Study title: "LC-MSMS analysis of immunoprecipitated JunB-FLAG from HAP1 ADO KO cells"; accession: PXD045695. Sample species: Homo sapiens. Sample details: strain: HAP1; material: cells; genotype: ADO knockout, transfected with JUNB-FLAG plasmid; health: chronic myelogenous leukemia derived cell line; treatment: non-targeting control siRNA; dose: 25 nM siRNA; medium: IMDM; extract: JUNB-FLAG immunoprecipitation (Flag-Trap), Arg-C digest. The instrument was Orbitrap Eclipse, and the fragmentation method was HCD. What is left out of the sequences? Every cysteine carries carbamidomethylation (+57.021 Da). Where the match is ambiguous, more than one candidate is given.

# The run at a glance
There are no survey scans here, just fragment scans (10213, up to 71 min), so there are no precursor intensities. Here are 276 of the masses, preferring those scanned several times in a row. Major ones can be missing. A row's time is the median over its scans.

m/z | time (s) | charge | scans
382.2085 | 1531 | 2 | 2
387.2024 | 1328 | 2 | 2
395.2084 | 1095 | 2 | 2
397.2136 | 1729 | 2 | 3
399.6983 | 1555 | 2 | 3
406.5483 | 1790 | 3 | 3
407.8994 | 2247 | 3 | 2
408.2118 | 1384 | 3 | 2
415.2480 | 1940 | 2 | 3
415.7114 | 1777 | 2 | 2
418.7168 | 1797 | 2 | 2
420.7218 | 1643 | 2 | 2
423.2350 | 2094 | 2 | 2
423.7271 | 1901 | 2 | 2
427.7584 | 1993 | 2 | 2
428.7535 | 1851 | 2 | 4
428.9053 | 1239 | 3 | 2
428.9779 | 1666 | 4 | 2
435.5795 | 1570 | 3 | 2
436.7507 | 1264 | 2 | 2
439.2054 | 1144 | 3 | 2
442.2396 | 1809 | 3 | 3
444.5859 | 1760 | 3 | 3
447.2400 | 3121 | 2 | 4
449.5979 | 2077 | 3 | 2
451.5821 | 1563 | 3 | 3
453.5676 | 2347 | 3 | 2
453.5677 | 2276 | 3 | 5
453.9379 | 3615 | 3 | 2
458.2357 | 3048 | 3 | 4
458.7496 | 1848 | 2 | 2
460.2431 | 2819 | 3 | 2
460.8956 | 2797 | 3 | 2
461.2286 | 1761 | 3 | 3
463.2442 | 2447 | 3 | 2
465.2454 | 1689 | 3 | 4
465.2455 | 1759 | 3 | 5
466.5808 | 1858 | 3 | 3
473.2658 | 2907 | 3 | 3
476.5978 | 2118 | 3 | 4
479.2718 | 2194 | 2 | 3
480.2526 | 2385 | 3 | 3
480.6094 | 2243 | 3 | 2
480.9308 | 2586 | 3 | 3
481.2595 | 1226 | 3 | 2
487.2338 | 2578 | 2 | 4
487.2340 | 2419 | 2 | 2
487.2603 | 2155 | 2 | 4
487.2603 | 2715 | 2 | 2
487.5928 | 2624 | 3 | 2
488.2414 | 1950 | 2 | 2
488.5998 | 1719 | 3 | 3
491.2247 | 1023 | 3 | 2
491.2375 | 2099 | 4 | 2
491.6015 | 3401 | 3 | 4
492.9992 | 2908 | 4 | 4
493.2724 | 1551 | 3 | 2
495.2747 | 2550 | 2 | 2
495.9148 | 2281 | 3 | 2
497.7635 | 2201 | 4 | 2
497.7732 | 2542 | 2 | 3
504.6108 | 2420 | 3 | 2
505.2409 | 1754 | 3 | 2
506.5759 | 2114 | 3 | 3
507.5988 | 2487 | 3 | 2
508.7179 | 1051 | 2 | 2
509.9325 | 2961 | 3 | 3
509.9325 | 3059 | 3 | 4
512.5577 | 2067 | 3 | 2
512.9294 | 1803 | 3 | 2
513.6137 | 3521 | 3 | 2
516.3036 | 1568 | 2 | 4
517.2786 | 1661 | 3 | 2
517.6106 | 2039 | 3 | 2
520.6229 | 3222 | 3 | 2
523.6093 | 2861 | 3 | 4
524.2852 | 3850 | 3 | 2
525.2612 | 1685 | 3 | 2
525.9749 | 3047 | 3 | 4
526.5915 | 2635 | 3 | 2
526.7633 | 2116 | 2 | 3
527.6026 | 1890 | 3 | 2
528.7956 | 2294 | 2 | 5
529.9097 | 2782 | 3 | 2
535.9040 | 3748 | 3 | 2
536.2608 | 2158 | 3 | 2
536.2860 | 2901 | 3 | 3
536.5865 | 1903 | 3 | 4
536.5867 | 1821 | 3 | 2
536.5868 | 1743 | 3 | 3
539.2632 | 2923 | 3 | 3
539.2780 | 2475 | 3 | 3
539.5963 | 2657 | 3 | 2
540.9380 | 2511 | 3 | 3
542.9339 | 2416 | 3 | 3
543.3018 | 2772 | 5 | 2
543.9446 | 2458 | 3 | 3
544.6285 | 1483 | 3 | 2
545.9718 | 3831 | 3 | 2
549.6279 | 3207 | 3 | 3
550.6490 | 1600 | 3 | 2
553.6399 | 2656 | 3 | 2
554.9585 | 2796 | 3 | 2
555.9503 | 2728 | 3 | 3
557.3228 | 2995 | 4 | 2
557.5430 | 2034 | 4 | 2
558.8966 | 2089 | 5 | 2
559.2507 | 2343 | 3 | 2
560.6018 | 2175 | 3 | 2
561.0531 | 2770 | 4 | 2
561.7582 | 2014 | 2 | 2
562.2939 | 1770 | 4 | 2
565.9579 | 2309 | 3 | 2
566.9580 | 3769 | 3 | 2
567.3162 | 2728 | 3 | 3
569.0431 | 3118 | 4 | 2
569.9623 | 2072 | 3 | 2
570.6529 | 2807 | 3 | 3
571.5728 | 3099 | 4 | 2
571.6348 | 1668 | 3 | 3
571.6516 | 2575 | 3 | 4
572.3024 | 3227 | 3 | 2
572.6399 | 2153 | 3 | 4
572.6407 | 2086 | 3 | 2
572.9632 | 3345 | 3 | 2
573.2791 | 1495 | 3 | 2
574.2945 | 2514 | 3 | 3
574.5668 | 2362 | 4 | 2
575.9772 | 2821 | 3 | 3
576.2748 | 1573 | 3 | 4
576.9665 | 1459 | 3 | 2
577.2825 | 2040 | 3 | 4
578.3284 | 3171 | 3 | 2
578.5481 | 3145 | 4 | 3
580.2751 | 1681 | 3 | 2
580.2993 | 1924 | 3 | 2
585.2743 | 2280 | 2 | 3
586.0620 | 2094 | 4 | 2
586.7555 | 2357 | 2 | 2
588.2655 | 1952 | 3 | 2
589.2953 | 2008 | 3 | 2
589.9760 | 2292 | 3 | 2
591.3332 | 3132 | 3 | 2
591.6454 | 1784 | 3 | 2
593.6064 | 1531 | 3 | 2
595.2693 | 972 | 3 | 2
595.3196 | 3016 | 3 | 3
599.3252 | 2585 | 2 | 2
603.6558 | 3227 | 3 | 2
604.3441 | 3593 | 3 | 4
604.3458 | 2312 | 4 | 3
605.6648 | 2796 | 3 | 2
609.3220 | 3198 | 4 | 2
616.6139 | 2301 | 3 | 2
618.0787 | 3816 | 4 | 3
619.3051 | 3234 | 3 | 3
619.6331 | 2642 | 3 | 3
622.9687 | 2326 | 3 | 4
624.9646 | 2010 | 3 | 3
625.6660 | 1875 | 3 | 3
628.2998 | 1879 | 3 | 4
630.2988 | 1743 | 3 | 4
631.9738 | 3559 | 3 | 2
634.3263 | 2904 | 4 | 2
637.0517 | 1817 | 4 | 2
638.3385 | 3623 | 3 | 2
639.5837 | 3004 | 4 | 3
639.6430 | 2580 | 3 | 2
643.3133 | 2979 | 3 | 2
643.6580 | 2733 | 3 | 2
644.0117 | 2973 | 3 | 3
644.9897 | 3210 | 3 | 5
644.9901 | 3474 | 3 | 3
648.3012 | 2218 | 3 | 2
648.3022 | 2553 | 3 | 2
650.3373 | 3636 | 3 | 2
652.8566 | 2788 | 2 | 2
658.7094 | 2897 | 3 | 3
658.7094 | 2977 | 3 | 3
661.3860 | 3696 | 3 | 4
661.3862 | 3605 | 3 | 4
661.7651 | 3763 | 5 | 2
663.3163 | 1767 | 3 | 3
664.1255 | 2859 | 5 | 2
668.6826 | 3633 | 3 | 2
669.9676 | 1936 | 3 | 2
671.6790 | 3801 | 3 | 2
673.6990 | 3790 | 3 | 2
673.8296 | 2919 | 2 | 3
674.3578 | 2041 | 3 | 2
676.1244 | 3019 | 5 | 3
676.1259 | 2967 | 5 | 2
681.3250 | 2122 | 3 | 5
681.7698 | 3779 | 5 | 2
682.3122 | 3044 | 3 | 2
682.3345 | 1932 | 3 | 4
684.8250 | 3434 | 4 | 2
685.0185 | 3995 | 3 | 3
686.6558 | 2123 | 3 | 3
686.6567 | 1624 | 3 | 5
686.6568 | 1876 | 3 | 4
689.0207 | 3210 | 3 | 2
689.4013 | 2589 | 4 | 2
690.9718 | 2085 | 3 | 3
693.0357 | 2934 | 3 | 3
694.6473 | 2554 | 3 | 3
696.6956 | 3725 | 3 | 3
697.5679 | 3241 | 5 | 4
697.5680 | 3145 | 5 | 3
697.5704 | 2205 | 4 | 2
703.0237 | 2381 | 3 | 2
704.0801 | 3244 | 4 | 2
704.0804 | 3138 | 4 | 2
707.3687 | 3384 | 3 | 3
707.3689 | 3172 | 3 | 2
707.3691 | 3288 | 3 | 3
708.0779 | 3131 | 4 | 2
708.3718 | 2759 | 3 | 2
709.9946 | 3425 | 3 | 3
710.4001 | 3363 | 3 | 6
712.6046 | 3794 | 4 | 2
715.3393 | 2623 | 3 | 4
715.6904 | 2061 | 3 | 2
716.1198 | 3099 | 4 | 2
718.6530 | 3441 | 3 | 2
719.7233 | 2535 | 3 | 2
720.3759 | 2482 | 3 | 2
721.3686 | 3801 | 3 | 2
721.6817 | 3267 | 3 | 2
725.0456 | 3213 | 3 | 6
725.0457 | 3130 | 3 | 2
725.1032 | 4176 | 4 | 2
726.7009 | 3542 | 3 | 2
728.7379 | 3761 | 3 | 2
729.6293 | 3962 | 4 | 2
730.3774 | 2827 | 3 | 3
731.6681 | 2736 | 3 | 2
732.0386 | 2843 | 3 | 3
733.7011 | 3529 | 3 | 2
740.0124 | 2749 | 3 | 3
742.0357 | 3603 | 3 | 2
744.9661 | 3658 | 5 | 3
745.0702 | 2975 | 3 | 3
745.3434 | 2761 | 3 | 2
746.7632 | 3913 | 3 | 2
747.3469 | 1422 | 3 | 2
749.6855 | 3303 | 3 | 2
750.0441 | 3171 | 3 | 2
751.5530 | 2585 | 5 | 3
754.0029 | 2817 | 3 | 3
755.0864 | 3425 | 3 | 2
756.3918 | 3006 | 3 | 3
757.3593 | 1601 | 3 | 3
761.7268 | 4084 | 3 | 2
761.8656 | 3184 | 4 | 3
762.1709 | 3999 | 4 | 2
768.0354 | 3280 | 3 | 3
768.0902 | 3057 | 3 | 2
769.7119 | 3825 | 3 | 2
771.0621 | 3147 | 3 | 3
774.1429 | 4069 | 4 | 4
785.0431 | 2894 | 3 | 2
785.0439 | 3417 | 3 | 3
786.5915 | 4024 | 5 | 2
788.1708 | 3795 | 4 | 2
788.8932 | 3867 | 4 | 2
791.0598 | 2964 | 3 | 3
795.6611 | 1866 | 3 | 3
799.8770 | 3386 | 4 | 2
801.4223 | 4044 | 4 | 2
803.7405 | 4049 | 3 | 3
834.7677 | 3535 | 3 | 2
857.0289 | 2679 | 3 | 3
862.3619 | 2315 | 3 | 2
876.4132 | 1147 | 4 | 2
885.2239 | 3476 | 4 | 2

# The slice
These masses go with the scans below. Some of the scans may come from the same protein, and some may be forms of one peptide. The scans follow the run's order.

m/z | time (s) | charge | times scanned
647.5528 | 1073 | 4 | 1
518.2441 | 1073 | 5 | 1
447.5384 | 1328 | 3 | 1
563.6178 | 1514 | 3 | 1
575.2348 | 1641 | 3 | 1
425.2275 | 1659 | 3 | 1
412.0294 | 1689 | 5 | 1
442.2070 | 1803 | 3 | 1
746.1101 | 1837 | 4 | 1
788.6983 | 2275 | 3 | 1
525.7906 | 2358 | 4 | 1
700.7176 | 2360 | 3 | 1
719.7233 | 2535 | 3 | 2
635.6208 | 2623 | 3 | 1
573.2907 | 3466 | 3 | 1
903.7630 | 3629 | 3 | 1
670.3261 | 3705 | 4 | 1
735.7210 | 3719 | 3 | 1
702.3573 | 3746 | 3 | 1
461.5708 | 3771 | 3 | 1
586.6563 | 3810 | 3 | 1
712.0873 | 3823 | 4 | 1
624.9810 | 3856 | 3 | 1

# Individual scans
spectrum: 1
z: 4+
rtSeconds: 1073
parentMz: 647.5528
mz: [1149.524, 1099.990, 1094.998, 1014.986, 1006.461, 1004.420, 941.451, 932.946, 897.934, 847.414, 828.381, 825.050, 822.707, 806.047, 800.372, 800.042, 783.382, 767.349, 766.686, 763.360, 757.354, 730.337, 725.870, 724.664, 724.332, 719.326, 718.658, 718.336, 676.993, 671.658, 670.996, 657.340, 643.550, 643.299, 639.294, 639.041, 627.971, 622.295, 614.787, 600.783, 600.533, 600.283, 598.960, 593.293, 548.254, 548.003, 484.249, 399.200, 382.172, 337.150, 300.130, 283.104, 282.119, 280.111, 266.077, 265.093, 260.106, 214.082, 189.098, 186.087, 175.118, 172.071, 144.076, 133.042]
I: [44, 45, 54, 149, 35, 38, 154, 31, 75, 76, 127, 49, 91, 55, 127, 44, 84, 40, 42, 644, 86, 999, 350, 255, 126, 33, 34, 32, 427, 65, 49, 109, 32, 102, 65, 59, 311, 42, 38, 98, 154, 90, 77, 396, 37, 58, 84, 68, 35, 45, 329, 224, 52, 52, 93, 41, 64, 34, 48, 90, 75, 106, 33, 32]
Fragment ions:
* 175.118 = y1
* 593.293 = y9^2+
* 657.340 = y10^2+
* 725.870 = y11^2+
* 484.249 = y11^3+
* 783.382 = y12^2+
* 847.414 = y13^2+
* 897.934 = y14^2+
* 598.960 = y14^3+
* 941.451 = y15^2+
* 627.971 = y15^3+
* 1014.986 = y16^2+
* 676.993 = y16^3+
* 1094.998 = y17^2+
* 730.337 = y17^3+
* 763.360 = y18^3+
* 806.047 = y19^3+
* 825.050 = y20^3+
* 172.071 = b2
* 300.130 = b3
* 399.200 = b4
* 932.946 = y15-17^2+
* 282.119 = b3-18
* 283.104 = b3-17
* 382.172 = b4-17
* 1004.420 = b9-18
* 144.076 = a2
* 643.299 = parent-17^4+
* 186.087 = int. GQ
* 260.106 = int. VC
* 133.042 = imm(C(cam))
* 643.550 = parent-17^4+ M+1
Ranking:
  NGQVCFSTQDHKPCNPREKER [99%]

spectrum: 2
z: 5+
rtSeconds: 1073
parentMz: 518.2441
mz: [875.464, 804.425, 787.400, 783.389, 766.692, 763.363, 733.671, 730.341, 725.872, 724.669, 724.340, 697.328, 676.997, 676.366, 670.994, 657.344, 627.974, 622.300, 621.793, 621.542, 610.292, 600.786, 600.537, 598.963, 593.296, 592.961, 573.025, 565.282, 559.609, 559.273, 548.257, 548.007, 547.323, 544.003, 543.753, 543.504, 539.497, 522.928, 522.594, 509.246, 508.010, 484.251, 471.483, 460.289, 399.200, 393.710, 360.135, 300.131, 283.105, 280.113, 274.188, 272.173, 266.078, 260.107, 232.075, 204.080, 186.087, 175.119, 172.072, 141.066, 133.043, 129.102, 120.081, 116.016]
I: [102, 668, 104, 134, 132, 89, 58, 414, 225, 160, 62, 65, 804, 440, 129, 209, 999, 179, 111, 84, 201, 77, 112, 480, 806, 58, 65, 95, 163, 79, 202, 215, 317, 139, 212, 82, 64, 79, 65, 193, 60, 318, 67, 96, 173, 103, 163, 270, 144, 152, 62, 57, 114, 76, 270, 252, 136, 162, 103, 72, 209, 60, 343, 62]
Same neutral mass as scan 1, in a different charge state and at about the same time. Shared peaks include scan 1's y11^2+, y11^3+, y12^2+, y14^3+, y15^3+, y16^3+, y17^3+ and y18^3+.
Fragment ions:
* 175.119 = y1
* 593.296 = y9^2+
* 657.344 = y10^2+
* 725.872 = y11^2+
* 484.251 = y11^3+
* 783.389 = y12^2+
* 522.594 = y12^3+
* 565.282 = y13^3+
* 598.963 = y14^3+
* 627.974 = y15^3+
* 676.997 = y16^3+
* 730.341 = y17^3+
* 763.363 = y18^3+
* 172.072 = b2
* 300.131 = b3
* 399.200 = b4
* 283.105 = b3-17
* 186.087 = int. GQ
* 260.107 = int. VC
* 509.246 = int. QDHK
* 120.081 = imm(F)
* 133.043 = imm(C(cam))
* 522.928 = y12^3+ M+1
Ranking:
  NGQVCFSTQDHKPCNPREKER [99%]

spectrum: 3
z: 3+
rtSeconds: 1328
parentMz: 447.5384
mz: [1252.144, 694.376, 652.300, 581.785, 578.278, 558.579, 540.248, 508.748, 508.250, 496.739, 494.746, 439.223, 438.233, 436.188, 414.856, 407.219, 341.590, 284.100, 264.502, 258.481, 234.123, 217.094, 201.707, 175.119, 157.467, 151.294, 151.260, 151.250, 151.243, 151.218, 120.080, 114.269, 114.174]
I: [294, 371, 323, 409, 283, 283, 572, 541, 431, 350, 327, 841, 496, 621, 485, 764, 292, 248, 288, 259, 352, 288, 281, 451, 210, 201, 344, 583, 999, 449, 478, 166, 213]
Fragment ions:
* 175.119 = y1
* 439.223 = y7^2+
* 496.739 = y8^2+
* 540.248 = y9^2+
* 407.219 = y7-64^2+
* 508.250 = y9-64^2+
* 234.123 = a2
* 120.080 = imm(F)
* 508.748 = y9-64^2+ M+1
Ranking:
  NFSDLRNGM[+15.9949]DR [90%]

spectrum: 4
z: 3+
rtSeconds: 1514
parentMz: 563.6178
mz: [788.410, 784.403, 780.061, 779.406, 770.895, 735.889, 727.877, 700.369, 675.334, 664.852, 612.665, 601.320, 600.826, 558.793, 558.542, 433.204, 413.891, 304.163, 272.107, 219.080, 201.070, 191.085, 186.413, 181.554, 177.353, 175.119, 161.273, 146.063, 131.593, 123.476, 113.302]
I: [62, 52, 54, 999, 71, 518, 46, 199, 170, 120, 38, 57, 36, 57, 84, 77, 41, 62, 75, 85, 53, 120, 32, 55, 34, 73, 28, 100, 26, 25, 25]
Fragment ions:
* 175.119 = y1
* 304.163 = y2
* 433.204 = y3
* 675.334 = y5
* 788.410 = y6
* 600.826 = y9^2+
* 664.852 = y10^2+
* 700.369 = y11^2+
* 735.889 = y12^2+
* 779.406 = y13^2+
* 219.080 = b2
* 770.895 = y13-17^2+
* 201.070 = b2-18
* 272.107 = b3-18
* 191.085 = a2
Ranking:
  MSAAQRQQLLEEER [99%]

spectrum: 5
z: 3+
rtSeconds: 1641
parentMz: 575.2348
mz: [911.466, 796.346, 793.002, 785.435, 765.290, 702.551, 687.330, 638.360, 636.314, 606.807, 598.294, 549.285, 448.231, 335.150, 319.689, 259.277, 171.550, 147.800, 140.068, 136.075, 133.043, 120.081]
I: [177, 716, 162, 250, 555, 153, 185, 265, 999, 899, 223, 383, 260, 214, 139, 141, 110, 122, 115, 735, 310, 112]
Fragment ions:
* 335.150 = y2
* 448.231 = y3
* 549.285 = y4
* 636.314 = y5
* 796.346 = y6
* 765.290 = b6
* 133.043 = a1
* 136.075 = imm(Y)
Ranking:
  CKEMSEYCSTLCR [99%]

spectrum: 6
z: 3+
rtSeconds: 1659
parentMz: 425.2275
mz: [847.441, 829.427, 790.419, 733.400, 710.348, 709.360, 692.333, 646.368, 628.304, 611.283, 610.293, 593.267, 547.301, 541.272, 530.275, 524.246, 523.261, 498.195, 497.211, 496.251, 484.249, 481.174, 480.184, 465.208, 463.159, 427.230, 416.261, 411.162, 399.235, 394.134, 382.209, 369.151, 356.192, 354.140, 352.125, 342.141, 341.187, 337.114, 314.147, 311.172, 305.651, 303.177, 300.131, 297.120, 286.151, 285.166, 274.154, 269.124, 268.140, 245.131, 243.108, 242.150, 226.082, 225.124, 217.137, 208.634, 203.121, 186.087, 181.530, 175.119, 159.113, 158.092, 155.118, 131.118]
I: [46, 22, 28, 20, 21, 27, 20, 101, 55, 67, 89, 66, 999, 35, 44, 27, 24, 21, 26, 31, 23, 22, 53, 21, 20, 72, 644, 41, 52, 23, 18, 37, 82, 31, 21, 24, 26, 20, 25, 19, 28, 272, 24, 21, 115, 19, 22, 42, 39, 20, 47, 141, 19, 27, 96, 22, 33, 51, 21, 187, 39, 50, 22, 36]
Fragment ions:
* 175.119 = y1
* 303.177 = y2
* 416.261 = y3
* 208.634 = y3^2+
* 547.301 = y4
* 274.154 = y4^2+
* 646.368 = y5
* 733.400 = y6
* 790.419 = y7
* 847.441 = y8
* 242.150 = b2
* 356.192 = b3
* 427.230 = b4
* 484.249 = b5
* 541.272 = b6
* 628.304 = b7
* 158.092 = y1-17
* 285.166 = y2-18
* 286.151 = y2-17
* 399.235 = y3-17
* 530.275 = y4-17
* 829.427 = y8-18
* 225.124 = b2-17
* 523.261 = b6-18
* 524.246 = b6-17
* 610.293 = b7-18
* 611.283 = b7-17
* 709.360 = b8-18
* 710.348 = b8-17
* 186.087 = int. NA
* 217.137 = int. MI-28
* 243.108 = int. QN
* 245.131 = int. MI
* 300.131 = int. NAGG
* 314.147 = int. QNA
Ranking:
  IQNAGGSVMIQR [99%]

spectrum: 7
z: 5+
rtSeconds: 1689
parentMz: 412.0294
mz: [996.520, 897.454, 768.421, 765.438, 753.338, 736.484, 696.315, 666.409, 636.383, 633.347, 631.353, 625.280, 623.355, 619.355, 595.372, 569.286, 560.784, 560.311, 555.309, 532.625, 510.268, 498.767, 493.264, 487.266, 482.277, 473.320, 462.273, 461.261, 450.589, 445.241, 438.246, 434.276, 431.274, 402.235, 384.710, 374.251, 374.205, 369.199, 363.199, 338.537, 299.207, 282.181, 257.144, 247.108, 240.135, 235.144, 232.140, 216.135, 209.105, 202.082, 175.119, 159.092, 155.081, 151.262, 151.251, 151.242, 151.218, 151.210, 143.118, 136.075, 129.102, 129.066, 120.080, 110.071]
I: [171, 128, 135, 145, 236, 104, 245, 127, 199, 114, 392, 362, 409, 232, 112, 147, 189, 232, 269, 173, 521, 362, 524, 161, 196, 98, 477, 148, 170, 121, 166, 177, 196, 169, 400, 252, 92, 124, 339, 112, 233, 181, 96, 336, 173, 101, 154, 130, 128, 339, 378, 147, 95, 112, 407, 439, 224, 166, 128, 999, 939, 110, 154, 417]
Fragment ions:
* 175.119 = y1
* 431.274 = y3
* 560.311 = y4
* 631.353 = y5
* 768.421 = y6
* 384.710 = y6^2+
* 897.454 = y7
* 996.520 = y8
* 498.767 = y8^2+
* 555.309 = y9^2+
* 619.355 = y10^2+
* 299.207 = b3
* 462.273 = b4
* 282.181 = b3-17
* 445.241 = b4-17
* 434.276 = a4
* 110.071 = imm(H)
* 136.075 = imm(Y)
Ranking:
  KGLYVEEKIVEHAEKQR [99%]

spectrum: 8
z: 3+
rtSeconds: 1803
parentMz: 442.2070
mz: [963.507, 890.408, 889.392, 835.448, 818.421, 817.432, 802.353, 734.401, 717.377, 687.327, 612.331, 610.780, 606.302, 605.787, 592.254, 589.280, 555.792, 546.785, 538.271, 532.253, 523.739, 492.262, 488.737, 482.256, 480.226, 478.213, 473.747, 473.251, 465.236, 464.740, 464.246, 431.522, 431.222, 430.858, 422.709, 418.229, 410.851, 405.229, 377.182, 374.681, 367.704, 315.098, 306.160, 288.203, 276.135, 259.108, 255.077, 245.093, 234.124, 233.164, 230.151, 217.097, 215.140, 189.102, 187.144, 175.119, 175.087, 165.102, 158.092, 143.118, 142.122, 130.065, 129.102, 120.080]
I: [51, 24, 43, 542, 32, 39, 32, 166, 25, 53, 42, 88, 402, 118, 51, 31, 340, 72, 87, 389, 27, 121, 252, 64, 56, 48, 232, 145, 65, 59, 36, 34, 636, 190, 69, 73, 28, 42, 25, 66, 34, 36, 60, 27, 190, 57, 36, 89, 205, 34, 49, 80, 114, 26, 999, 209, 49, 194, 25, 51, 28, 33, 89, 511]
Relative to scan 3, this peptide measures about 15.99 Da lighter. Recurring here: scan 3's y1. Moved by the same mass, divided by the ion's charge: scan 3's y7^2+ to 431.222, y8^2+ to 488.737, y9^2+ to 532.253.
Fragment ions:
* 175.119 = y1
* 478.213 = y4
* 592.254 = y5
* 374.681 = y6^2+
* 431.222 = y7^2+
* 488.737 = y8^2+
* 532.253 = y9^2+
* 605.787 = y10^2+
* 158.092 = y1-17
* 422.709 = y7-17^2+
* 480.226 = y8-17^2+
* 523.739 = y9-17^2+
* 245.093 = b2-17
* 234.124 = a2
* 120.080 = imm(F)
Ranking:
  NFSDLRNGMDR [99%]
Apparently also in the isolation window: TLFQTKNSVMR, 3+, precursor 442.24. Ions: b2 215.140, y2 306.160, y3 405.229, y4 492.262, y5 606.302, y6 734.401, y7 835.448, y8 963.507

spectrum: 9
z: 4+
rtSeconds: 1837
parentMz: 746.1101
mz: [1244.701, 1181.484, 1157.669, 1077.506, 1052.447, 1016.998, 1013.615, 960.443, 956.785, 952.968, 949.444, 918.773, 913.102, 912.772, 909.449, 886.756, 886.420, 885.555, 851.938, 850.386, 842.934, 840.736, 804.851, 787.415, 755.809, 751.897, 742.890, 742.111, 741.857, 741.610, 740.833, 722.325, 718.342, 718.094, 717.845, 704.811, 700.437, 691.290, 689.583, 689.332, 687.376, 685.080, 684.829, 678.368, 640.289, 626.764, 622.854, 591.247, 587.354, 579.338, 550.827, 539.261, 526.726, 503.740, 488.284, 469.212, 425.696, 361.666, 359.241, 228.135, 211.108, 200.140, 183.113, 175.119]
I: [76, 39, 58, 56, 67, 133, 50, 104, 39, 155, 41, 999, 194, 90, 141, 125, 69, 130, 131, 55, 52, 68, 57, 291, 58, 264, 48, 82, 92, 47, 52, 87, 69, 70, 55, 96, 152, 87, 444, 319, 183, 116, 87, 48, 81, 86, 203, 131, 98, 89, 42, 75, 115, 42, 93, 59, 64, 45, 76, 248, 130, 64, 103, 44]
Fragment ions:
* 175.119 = y1
* 359.241 = y3
* 488.284 = y4
* 587.354 = y5
* 700.437 = y6
* 885.555 = y8
* 1013.615 = y9
* 550.827 = y10^2+
* 1157.669 = y11
* 579.338 = y11^2+
* 1244.701 = y12
* 622.854 = y12^2+
* 687.376 = y13^2+
* 751.897 = y14^2+
* 787.415 = y15^2+
* 851.938 = y16^2+
* 909.449 = y17^2+
* 952.968 = y18^2+
* 1016.998 = y20^2+
* 840.736 = y24^3+
* 886.420 = y25^3+
* 918.773 = y26^3+
* 689.332 = y26^4+
* 956.785 = y27^3+
* 717.845 = y27^4+
* 228.135 = b2
* 949.444 = b8
* 503.740 = b9^2+
* 1077.506 = b10
* 539.261 = b10^2+
* 640.289 = b12^2+
* 704.811 = b13^2+
* 804.851 = b15^2+
* 678.368 = y13-18^2+
* 742.890 = y14-18^2+
* 842.934 = y16-18^2+
* 211.108 = b2-17
* 200.140 = a2
* 741.610 = parent-18^4+
* 741.857 = parent-17^4+
* 722.325 = int. PHRESD
* 689.583 = y26^4+ M+1
* 718.094 = y27^4+ M+1
* 718.342 = y27^4+ M+2
* 742.111 = parent-17^4+ M+1
* 886.756 = y25^3+ M+1
Ranking:
  LNPHRESDGASDEAEESGSQGKLVEALR [99%]

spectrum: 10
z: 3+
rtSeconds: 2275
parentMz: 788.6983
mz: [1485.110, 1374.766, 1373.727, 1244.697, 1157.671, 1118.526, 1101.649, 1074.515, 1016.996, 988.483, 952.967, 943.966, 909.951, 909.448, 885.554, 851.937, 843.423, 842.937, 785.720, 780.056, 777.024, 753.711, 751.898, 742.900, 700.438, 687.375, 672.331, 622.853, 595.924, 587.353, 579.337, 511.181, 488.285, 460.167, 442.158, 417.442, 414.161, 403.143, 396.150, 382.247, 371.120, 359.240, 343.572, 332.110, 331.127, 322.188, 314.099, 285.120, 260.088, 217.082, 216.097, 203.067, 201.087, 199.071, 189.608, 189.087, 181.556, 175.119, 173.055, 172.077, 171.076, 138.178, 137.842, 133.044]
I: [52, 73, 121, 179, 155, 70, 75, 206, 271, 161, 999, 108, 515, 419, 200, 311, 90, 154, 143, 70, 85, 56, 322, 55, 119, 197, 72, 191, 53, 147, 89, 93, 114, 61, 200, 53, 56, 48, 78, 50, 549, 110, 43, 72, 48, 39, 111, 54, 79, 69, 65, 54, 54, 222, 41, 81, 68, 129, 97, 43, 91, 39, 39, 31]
Against scan 9, this peptide measures about 617.34 Da lighter. The peaks in common include that scan's y12, y12^2+, y13^2+, y14^2+, y16^2+, y17^2+, y18^2+ and y20^2+. Shifted by that mass: scan 9's b8 to 332.110 (b3 here), b10 to 460.167 (b5 here).
Fragment ions:
* 175.119 = y1
* 359.240 = y3
* 488.285 = y4
* 587.353 = y5
* 700.438 = y6
* 885.554 = y8
* 1157.671 = y11
* 579.337 = y11^2+
* 1244.697 = y12
* 622.853 = y12^2+
* 687.375 = y13^2+
* 751.898 = y14^2+
* 851.937 = y16^2+
* 909.448 = y17^2+
* 952.967 = y18^2+
* 988.483 = y19^2+
* 1016.996 = y20^2+
* 1074.515 = y21^2+
* 217.082 = b2
* 332.110 = b3
* 460.167 = b5
* 842.937 = y16-18^2+
* 843.423 = y16-17^2+
* 943.966 = y18-18^2+
* 199.071 = b2-18
* 314.099 = b3-18
* 371.120 = b4-18
* 442.158 = b5-18
* 189.087 = a2
* 173.055 = int. DG
* 201.087 = int. EA
* 203.067 = int. SD
* 216.097 = int. SQ
* 260.088 = int. SDG
* 331.127 = int. SDGA
* 909.951 = y17^2+ M+1
Ranking:
  ESDGASDEAEESGSQGKLVEALR [99%]

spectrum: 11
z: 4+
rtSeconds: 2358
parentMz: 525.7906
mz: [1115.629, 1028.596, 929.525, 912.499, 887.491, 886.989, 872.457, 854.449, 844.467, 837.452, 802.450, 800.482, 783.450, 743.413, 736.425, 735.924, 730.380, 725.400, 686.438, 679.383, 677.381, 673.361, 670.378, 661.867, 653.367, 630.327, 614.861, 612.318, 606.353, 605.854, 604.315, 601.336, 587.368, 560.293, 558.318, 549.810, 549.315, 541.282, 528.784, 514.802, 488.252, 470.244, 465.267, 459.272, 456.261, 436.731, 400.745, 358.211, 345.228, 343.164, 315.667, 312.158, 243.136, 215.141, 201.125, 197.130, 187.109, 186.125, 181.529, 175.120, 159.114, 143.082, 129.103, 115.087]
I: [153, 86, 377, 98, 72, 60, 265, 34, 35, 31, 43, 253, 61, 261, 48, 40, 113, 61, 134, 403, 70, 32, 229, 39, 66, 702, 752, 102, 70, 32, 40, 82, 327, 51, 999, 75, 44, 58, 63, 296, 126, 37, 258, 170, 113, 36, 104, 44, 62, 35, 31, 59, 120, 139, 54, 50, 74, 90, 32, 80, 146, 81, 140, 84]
Fragment ions:
* 175.120 = y1
* 345.228 = y3
* 459.272 = y4
* 587.368 = y5
* 686.438 = y6
* 800.482 = y7
* 400.745 = y7^2+
* 929.525 = y8
* 465.267 = y8^2+
* 1028.596 = y9
* 514.802 = y9^2+
* 1115.629 = y10
* 558.318 = y10^2+
* 614.861 = y11^2+
* 679.383 = y12^2+
* 735.924 = y13^2+
* 886.989 = y17^2+
* 653.367 = y19^3+
* 143.082 = b2
* 630.327 = b8
* 315.667 = b8^2+
* 743.413 = b9
* 872.457 = b10
* 436.731 = b10^2+
* 783.450 = y7-17
* 912.499 = y8-17
* 456.261 = y8-18^2+
* 549.315 = y10-18^2+
* 549.810 = y10-17^2+
* 605.854 = y11-18^2+
* 606.353 = y11-17^2+
* 670.378 = y12-18^2+
* 541.282 = b7-18
* 612.318 = b8-18
* 725.400 = b9-18
* 854.449 = b10-18
* 115.087 = a2
* 844.467 = a10
* 159.114 = int. SV-28
* 186.125 = int. GK
* 187.109 = int. SV
* 201.125 = int. LS
* 215.141 = int. LE-28
* 243.136 = int. LE
* 343.164 = int. VEN
* 736.425 = y13^2+ M+1
* 887.491 = y17^2+ M+1
Ranking:
  AAGKSGSALELSVENVKNGIR [99%]

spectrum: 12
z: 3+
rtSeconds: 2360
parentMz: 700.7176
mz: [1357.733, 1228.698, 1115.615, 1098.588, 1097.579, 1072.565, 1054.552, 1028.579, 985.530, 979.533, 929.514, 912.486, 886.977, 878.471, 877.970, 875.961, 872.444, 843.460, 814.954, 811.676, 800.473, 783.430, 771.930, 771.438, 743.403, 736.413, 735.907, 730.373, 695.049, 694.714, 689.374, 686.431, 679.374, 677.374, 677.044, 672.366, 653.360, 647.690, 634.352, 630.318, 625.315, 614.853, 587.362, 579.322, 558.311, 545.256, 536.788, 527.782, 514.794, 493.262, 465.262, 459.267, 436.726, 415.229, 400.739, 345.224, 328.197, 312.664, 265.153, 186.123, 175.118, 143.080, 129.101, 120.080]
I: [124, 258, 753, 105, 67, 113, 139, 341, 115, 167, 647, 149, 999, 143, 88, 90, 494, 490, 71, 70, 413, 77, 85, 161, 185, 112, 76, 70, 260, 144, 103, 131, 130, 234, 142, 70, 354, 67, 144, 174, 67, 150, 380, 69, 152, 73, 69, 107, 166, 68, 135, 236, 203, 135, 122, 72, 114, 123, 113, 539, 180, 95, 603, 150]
The same neutral mass as scan 11, at another charge and at about the same time. Shared peaks include that scan's y9^2+, y10, y10^2+, y11^2+, y12^2+, y13^2+, y17^2+ and y19^3+.
Fragment ions:
* 175.118 = y1
* 345.224 = y3
* 459.267 = y4
* 587.362 = y5
* 686.431 = y6
* 800.473 = y7
* 400.739 = y7^2+
* 929.514 = y8
* 465.262 = y8^2+
* 1028.579 = y9
* 514.794 = y9^2+
* 1115.615 = y10
* 558.311 = y10^2+
* 1228.698 = y11
* 614.853 = y11^2+
* 1357.733 = y12
* 679.374 = y12^2+
* 735.907 = y13^2+
* 771.438 = y14^2+
* 814.954 = y15^2+
* 843.460 = y16^2+
* 886.977 = y17^2+
* 634.352 = y18^3+
* 979.533 = y19^2+
* 653.360 = y19^3+
* 143.080 = b2
* 328.197 = b4
* 415.229 = b5
* 630.318 = b8
* 743.403 = b9
* 872.444 = b10
* 436.726 = b10^2+
* 985.530 = b11
* 1072.565 = b12
* 536.788 = b12^2+
* 878.471 = b18^2+
* 912.486 = y8-17
* 1098.588 = y10-17
* 877.970 = y17-18^2+
* 1054.552 = b12-18
* 527.782 = b12-18^2+
* 694.714 = parent-18^3+
* 695.049 = parent-17^3+
* 186.123 = int. GK
* 736.413 = y13^2+ M+1
Ranking:
  AAGKSGSALELSVENVKNGIR [99%]

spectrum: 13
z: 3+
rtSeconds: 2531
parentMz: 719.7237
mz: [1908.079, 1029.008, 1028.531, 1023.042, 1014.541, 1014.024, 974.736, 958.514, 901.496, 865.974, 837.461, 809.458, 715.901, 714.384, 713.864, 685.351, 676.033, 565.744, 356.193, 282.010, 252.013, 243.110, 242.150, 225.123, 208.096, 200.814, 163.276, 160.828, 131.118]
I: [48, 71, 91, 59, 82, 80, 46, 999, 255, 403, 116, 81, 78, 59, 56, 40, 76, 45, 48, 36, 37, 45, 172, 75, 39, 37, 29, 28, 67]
Against scan 6, the neutral mass is about 883.49 Da heavier. Recurring here: that scan's b2 and b3. Moved by the same mass, divided by the ion's charge: scan 6's y4^2+ to 715.901 (y13^2+ here).
Fragment ions:
* 715.901 = y13^2+
* 837.461 = y16^2+
* 865.974 = y17^2+
* 901.496 = y18^2+
* 958.514 = y19^2+
* 242.150 = b2
* 356.193 = b3
* 1014.024 = y20-17^2+
* 225.123 = b2-17
* 243.110 = int. QN
Ranking:
  IQNAGGSVMIQRVNGSLAVSR [90%]

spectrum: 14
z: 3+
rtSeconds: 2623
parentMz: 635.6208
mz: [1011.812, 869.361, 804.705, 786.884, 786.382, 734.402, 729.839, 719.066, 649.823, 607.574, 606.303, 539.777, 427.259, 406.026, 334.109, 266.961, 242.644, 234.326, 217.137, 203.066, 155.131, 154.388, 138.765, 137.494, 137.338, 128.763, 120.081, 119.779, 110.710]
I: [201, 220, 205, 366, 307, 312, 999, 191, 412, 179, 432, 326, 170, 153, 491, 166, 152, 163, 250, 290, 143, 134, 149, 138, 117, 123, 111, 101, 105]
Fragment ions:
* 606.303 = y6
* 734.402 = y7
* 539.777 = y10^2+
* 649.823 = y12^2+
* 729.839 = y13^2+
* 786.382 = y14^2+
* 203.066 = b2
* 334.109 = b3
* 786.884 = y14^2+ M+1
Ranking:
  SDMICGYACLKGTAAMR [90%]

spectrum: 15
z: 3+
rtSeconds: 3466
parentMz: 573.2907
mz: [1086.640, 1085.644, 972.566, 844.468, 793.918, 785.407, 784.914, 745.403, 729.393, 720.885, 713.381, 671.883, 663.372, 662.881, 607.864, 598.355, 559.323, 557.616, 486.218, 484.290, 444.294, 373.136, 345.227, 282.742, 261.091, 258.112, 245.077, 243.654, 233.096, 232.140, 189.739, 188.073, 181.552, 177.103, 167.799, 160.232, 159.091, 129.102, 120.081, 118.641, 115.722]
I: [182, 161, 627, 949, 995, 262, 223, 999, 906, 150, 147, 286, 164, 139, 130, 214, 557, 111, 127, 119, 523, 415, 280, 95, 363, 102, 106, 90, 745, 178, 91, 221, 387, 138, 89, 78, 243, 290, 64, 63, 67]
Fragment ions:
* 232.140 = y2
* 345.227 = y3
* 444.294 = y4
* 559.323 = y5
* 745.403 = y6
* 844.468 = y7
* 972.566 = y8
* 1085.644 = y9
* 671.883 = y11^2+
* 729.393 = y12^2+
* 793.918 = y13^2+
* 261.091 = b2
* 598.355 = y10-18^2+
* 662.881 = y11-18^2+
* 663.372 = y11-17^2+
* 720.885 = y12-17^2+
* 784.914 = y13-18^2+
* 785.407 = y13-17^2+
* 233.096 = a2
* 245.077 = int. ED
* 373.136 = int. DEQ
* 486.218 = int. DEQL
* 159.091 = imm(W)
* 1086.640 = y9 M+1
Ranking:
  MEDEQLKVWDVIGR [99%]

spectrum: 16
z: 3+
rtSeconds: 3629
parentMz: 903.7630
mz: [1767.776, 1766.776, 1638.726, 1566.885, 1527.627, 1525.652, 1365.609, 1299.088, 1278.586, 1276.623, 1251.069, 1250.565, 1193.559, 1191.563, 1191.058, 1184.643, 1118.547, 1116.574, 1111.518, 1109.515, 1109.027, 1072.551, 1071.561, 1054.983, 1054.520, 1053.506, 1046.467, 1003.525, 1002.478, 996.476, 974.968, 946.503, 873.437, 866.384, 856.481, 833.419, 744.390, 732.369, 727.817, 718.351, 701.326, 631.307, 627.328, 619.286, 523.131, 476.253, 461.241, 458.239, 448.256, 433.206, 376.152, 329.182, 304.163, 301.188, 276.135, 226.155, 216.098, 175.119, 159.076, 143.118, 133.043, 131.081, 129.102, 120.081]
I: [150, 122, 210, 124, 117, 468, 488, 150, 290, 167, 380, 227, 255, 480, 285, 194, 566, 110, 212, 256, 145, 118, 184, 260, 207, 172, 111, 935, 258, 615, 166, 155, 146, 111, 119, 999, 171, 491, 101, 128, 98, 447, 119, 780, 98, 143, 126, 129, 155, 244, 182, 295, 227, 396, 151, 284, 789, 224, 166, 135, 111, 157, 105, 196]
Fragment ions:
* 175.119 = y1
* 304.163 = y2
* 433.206 = y3
* 619.286 = y4
* 732.369 = y5
* 833.419 = y6
* 946.503 = y7
* 1003.525 = y8
* 1118.547 = y9
* 1278.586 = y10
* 1365.609 = y11
* 1525.652 = y12
* 1638.726 = y13
* 1766.776 = y14
* 996.476 = y16^2+
* 1053.506 = y17^2+
* 1191.058 = y19^2+
* 159.076 = b2
* 216.098 = b3
* 329.182 = b4
* 476.253 = b5
* 718.351 = b7
* 1071.561 = b10
* 1184.643 = b11
* 458.239 = b5-18
* 701.326 = b7-17
* 131.081 = a2
* 301.188 = a4
* 448.256 = a5
* 226.155 = int. PK
* 276.135 = int. FQ
* 523.131 = int. CSCD
* 627.328 = int. PKQIC
* 120.081 = imm(F)
* 133.043 = imm(C(cam))
* 1191.563 = y19^2+ M+1
* 1767.776 = y14 M+1
Ranking:
  SAGLFQNPKQICSCDGLTIWEER [99%]

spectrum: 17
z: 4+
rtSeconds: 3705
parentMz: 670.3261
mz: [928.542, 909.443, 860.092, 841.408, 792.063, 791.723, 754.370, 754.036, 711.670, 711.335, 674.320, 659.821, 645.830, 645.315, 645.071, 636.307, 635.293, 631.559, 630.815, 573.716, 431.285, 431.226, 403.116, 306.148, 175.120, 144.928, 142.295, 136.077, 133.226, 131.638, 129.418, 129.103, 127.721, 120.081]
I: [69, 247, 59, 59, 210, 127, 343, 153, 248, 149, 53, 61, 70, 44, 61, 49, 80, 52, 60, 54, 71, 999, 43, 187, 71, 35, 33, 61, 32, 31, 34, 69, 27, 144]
Fragment ions:
* 175.120 = y1
* 431.226 = y7^2+
* 635.293 = y15^3+
* 711.335 = y17^3+
* 754.036 = y18^3+
* 791.723 = y19^3+
* 630.815 = y20^4+
* 645.071 = y21^4+
* 306.148 = b3
* 909.443 = b15^2+
* 120.081 = imm(F)
* 136.077 = imm(Y)
* 711.670 = y17^3+ M+1
* 754.370 = y18^3+ M+1
* 792.063 = y19^3+ M+1
Ranking:
  TGFLKIDEYMRNFSDLRNGMDR [90%]

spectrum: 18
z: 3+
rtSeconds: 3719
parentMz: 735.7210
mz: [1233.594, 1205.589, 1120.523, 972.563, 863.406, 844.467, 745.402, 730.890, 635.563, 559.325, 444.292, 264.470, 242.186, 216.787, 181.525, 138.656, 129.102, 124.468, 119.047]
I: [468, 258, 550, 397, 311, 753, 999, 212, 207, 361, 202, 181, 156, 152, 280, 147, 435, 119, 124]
Compared with scan 15, the neutral mass is about 487.29 Da heavier. The peaks in common include that scan's y4, y5, y6, y7 and y8.
Fragment ions:
* 444.292 = y4
* 559.325 = y5
* 745.402 = y6
* 844.467 = y7
* 972.563 = y8
* 863.406 = b7
* 1120.523 = b9
* 1233.594 = b10
* 730.890 = b12^2+
* 242.186 = int. LK
Ranking:
  AIFRMEDEQLKVWDVIGR [90%]

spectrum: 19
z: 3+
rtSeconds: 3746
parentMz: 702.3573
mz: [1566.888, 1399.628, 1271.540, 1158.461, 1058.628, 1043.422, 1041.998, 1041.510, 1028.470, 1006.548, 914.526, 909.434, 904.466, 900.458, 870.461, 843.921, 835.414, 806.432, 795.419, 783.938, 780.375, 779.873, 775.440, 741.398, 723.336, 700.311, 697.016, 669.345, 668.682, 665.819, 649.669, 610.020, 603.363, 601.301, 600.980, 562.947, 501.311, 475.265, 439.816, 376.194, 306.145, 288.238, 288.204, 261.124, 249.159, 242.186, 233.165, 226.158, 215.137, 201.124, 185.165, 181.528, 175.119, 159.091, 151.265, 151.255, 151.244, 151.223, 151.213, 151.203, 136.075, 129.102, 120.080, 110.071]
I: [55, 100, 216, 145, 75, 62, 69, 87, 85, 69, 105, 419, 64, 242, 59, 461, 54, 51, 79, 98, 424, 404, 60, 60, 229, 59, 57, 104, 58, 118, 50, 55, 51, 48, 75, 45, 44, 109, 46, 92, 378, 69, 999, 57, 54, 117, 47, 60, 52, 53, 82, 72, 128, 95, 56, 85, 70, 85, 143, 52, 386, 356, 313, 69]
Relative to scan 17, the neutral mass is about 573.23 Da lighter. Recurring here: that scan's b3, b15^2+ and y1.
Fragment ions:
* 175.119 = y1
* 288.204 = y2
* 376.194 = y6^2+
* 601.301 = y9^2+
* 665.819 = y10^2+
* 723.336 = y11^2+
* 779.873 = y12^2+
* 843.921 = y13^2+
* 900.458 = y14^2+
* 649.669 = y15^3+
* 306.145 = b3
* 775.440 = b7
* 904.466 = b8
* 909.434 = b15^2+
* 835.414 = y13-17^2+
* 669.345 = b11-17^2+
* 242.186 = int. LK
* 120.080 = imm(F)
* 136.075 = imm(Y)
* 780.375 = y12^2+ M+1
Ranking:
  TGFLKIDEYMRNFSDLR [99%]

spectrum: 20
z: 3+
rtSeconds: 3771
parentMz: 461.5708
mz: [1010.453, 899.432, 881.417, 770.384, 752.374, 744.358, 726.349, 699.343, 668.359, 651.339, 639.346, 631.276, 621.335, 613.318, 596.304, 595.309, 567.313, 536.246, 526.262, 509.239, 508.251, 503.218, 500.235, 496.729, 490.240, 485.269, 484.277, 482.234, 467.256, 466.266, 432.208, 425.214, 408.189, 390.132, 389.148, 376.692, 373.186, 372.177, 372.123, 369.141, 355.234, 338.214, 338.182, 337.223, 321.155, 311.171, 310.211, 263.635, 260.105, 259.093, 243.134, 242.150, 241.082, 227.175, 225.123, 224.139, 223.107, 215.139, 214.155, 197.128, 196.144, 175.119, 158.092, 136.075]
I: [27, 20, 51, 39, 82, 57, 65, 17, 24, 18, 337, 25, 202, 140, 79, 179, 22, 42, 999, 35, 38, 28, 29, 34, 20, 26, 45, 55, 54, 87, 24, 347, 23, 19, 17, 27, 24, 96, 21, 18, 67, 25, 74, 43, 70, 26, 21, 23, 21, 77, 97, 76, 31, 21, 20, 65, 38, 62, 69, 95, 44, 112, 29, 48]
Fragment ions:
* 175.119 = y1
* 338.182 = y2
* 425.214 = y3
* 526.262 = y4
* 263.635 = y4^2+
* 639.346 = y5
* 770.384 = y6
* 899.432 = y7
* 242.150 = b2
* 355.234 = b3
* 484.277 = b4
* 613.318 = b5
* 744.358 = b6
* 158.092 = y1-17
* 321.155 = y2-17
* 408.189 = y3-17
* 508.251 = y4-18
* 509.239 = y4-17
* 621.335 = y5-18
* 311.171 = y5-18^2+
* 752.374 = y6-18
* 376.692 = y6-18^2+
* 881.417 = y7-18
* 1010.453 = y8-18
* 224.139 = b2-18
* 225.123 = b2-17
* 337.223 = b3-18
* 466.266 = b4-18
* 595.309 = b5-18
* 726.349 = b6-18
* 214.155 = a2
* 197.128 = int. LT-18
* 215.139 = int. LT
* 227.175 = int. LL
* 241.082 = int. EE-18
* 243.134 = int. LE
* 259.093 = int. EE
* 372.123 = int. EEM-18
* 372.177 = int. LEE
* 390.132 = int. EEM
* 503.218 = int. LEEM
* 136.075 = imm(Y)
Ranking:
  QLLEEMLTSYR [99%]

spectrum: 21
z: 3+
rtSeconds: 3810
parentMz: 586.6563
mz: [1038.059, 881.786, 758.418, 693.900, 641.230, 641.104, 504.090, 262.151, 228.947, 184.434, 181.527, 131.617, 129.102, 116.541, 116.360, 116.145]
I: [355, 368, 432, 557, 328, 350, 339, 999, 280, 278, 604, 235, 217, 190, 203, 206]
Fragment ions:
* 262.151 = y2
* 693.900 = y11^2+
* 758.418 = y12^2+
Ranking:
  [+42.0106]-SIEKIWAREILDSR [60%]

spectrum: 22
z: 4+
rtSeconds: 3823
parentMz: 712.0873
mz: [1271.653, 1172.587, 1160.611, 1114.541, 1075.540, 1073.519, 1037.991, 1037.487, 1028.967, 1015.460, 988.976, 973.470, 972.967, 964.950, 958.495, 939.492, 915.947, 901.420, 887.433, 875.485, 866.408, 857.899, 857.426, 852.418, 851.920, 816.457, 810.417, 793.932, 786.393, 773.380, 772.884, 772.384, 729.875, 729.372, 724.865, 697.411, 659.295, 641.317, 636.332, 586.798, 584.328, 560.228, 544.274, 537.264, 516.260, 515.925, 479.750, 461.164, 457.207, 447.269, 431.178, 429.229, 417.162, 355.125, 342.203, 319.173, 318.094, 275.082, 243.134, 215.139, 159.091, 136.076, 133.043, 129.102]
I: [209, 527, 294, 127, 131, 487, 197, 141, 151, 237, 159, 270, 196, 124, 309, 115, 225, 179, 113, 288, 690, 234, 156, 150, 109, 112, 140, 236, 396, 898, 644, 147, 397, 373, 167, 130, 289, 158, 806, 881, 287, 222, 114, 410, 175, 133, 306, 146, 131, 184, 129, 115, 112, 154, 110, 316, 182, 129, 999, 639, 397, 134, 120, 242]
Fragment ions:
* 319.173 = y3
* 447.269 = y4
* 584.328 = y5
* 697.411 = y6
* 958.495 = y8
* 479.750 = y8^2+
* 1073.519 = y9
* 537.264 = y9^2+
* 1172.587 = y10
* 586.798 = y10^2+
* 1271.653 = y11
* 636.332 = y11^2+
* 729.372 = y12^2+
* 786.393 = y13^2+
* 866.408 = y14^2+
* 915.947 = y15^2+
* 972.967 = y16^2+
* 1037.487 = y17^2+
* 243.134 = b2
* 342.203 = b3
* 659.295 = b6
* 901.420 = b8
* 1015.460 = b9
* 857.899 = y14-17^2+
* 1028.967 = y17-17^2+
* 215.139 = a2
* 275.082 = int. CN
* 318.094 = int. SDD
* 417.162 = int. VSDD
* 431.178 = int. EVSD
* 461.164 = int. CNW
* 560.228 = int. VCNW
* 133.043 = imm(C(cam))
* 159.091 = imm(W)
* 729.875 = y12^2+ M+1
* 973.470 = y16^2+ M+1
* 1037.991 = y17^2+ M+1
Ranking:
  LEVSDDLENVCNWVVDTCLHKGSR [99%]

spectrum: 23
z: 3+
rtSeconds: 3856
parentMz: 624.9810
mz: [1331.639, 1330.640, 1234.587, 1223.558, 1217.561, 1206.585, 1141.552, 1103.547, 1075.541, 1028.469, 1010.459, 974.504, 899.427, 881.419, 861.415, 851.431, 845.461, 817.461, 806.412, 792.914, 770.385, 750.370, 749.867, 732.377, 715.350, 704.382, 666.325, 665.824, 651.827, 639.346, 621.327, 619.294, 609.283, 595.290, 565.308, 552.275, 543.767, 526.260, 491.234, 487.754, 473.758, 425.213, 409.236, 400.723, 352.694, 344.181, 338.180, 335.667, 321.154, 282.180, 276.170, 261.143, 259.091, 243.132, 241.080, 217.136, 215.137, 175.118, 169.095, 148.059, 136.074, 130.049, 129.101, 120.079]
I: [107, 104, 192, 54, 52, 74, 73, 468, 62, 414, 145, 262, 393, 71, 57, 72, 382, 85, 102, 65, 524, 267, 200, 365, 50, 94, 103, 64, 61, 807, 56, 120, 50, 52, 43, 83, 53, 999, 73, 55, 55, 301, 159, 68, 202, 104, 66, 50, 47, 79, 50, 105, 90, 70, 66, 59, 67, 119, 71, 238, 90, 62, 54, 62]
Against scan 20, this peptide measures about 490.23 Da heavier. Shared peaks include that scan's y1, y2, y3, y4, y5, y6 and y7. Moved by the same mass: that scan's b2 to 732.377 (b6 here), b3 to 845.461 (b7 here), b4 to 974.504 (b8 here), b5 to 1103.547 (b9 here), b6 to 1234.587 (b10 here).
Fragment ions:
* 175.118 = y1
* 338.180 = y2
* 425.213 = y3
* 526.260 = y4
* 639.346 = y5
* 770.385 = y6
* 899.427 = y7
* 1028.469 = y8
* 1141.552 = y9
* 851.431 = y13^2+
* 491.234 = b4
* 619.294 = b5
* 732.377 = b6
* 845.461 = b7
* 974.504 = b8
* 487.754 = b8^2+
* 1103.547 = b9
* 552.275 = b9^2+
* 1234.587 = b10
* 321.154 = y2-17
* 881.419 = y7-18
* 1010.459 = y8-18
* 715.350 = b6-17
* 543.767 = b9-17^2+
* 1217.561 = b10-17
* 609.283 = b10-17^2+
* 1330.640 = b11-17
* 665.824 = b11-17^2+
* 704.382 = a6
* 817.461 = a7
* 1206.585 = a10
* 215.137 = int. LT
* 241.080 = int. EE-18
* 243.132 = int. LE
* 259.091 = int. EE
* 136.074 = imm(Y)
* 666.325 = b11-17^2+ M+1
* 1331.639 = b11-17 M+1
Ranking:
  GNYRQLLEEMLTSYR [99%]

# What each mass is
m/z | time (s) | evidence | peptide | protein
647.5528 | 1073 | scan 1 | NGQVCFSTQDHKPCNPREKER | PPM1B
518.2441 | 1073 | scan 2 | NGQVCFSTQDHKPCNPREKER | PPM1B
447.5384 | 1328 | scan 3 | NFSDLRNGM[+15.9949]DR | PPM1B
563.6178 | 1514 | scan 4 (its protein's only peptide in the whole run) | MSAAQRQQLLEEER | SLX9 (rests on one peptide)
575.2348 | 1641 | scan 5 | CKEMSEYCSTLCR | CASP2
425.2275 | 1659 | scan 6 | IQNAGGSVMIQR | PPM1B (or a close relative)
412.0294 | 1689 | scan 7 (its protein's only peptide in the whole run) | KGLYVEEKIVEHAEKQR | EFL1 (rests on one peptide)
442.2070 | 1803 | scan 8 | NFSDLRNGMDR | PPM1B
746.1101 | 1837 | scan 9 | LNPHRESDGASDEAEESGSQGKLVEALR | PPM1B
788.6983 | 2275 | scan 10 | ESDGASDEAEESGSQGKLVEALR | PPM1B
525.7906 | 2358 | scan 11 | AAGKSGSALELSVENVKNGIR | PPM1B
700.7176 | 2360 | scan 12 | AAGKSGSALELSVENVKNGIR | PPM1B
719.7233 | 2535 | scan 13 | IQNAGGSVMIQRVNGSLAVSR | PPM1B (or a close relative)
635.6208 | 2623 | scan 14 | SDMICGYACLKGTAAMR | CASP2
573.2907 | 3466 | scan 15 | MEDEQLKVWDVIGR | CCS
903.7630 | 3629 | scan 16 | SAGLFQNPKQICSCDGLTIWEER | CCS
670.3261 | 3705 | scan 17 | TGFLKIDEYMRNFSDLRNGMDR | PPM1B
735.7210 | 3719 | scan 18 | AIFRMEDEQLKVWDVIGR | CCS
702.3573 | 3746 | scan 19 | TGFLKIDEYMRNFSDLR | PPM1B
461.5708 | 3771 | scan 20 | QLLEEMLTSYR | PPM1B
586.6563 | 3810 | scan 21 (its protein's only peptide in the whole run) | [+42.0106]-SIEKIWAREILDSR (uncertain) | ENO2, if the peptide is right (rests on one peptide)
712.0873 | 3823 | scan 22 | LEVSDDLENVCNWVVDTCLHKGSR | PPM1B
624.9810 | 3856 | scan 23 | GNYRQLLEEMLTSYR | PPM1B

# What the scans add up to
- Scans 1, 2, 3, 6, 8, 9, 10, 11, 12, 13, 17, 19, 20, 22 and 23: 12 peptides of Protein phosphatase 1B (PPM1B, O75688). These scans cover residues 87-129, 159-200, 262-285, 370-397 and 405-419 of its 479 residues. 2 of the peptides could also come from a close relative.
- Scans 5 and 14: 2 peptides of Caspase-2 (CASP2, P42575). These scans cover residues 362-378 and 429-441 of its 452 residues.
- Scans 15, 16 and 18: 3 peptides of Copper chaperone for superoxide dismutase (CCS, O14618). These scans cover residues 179-196 and 233-255 of its 274 residues.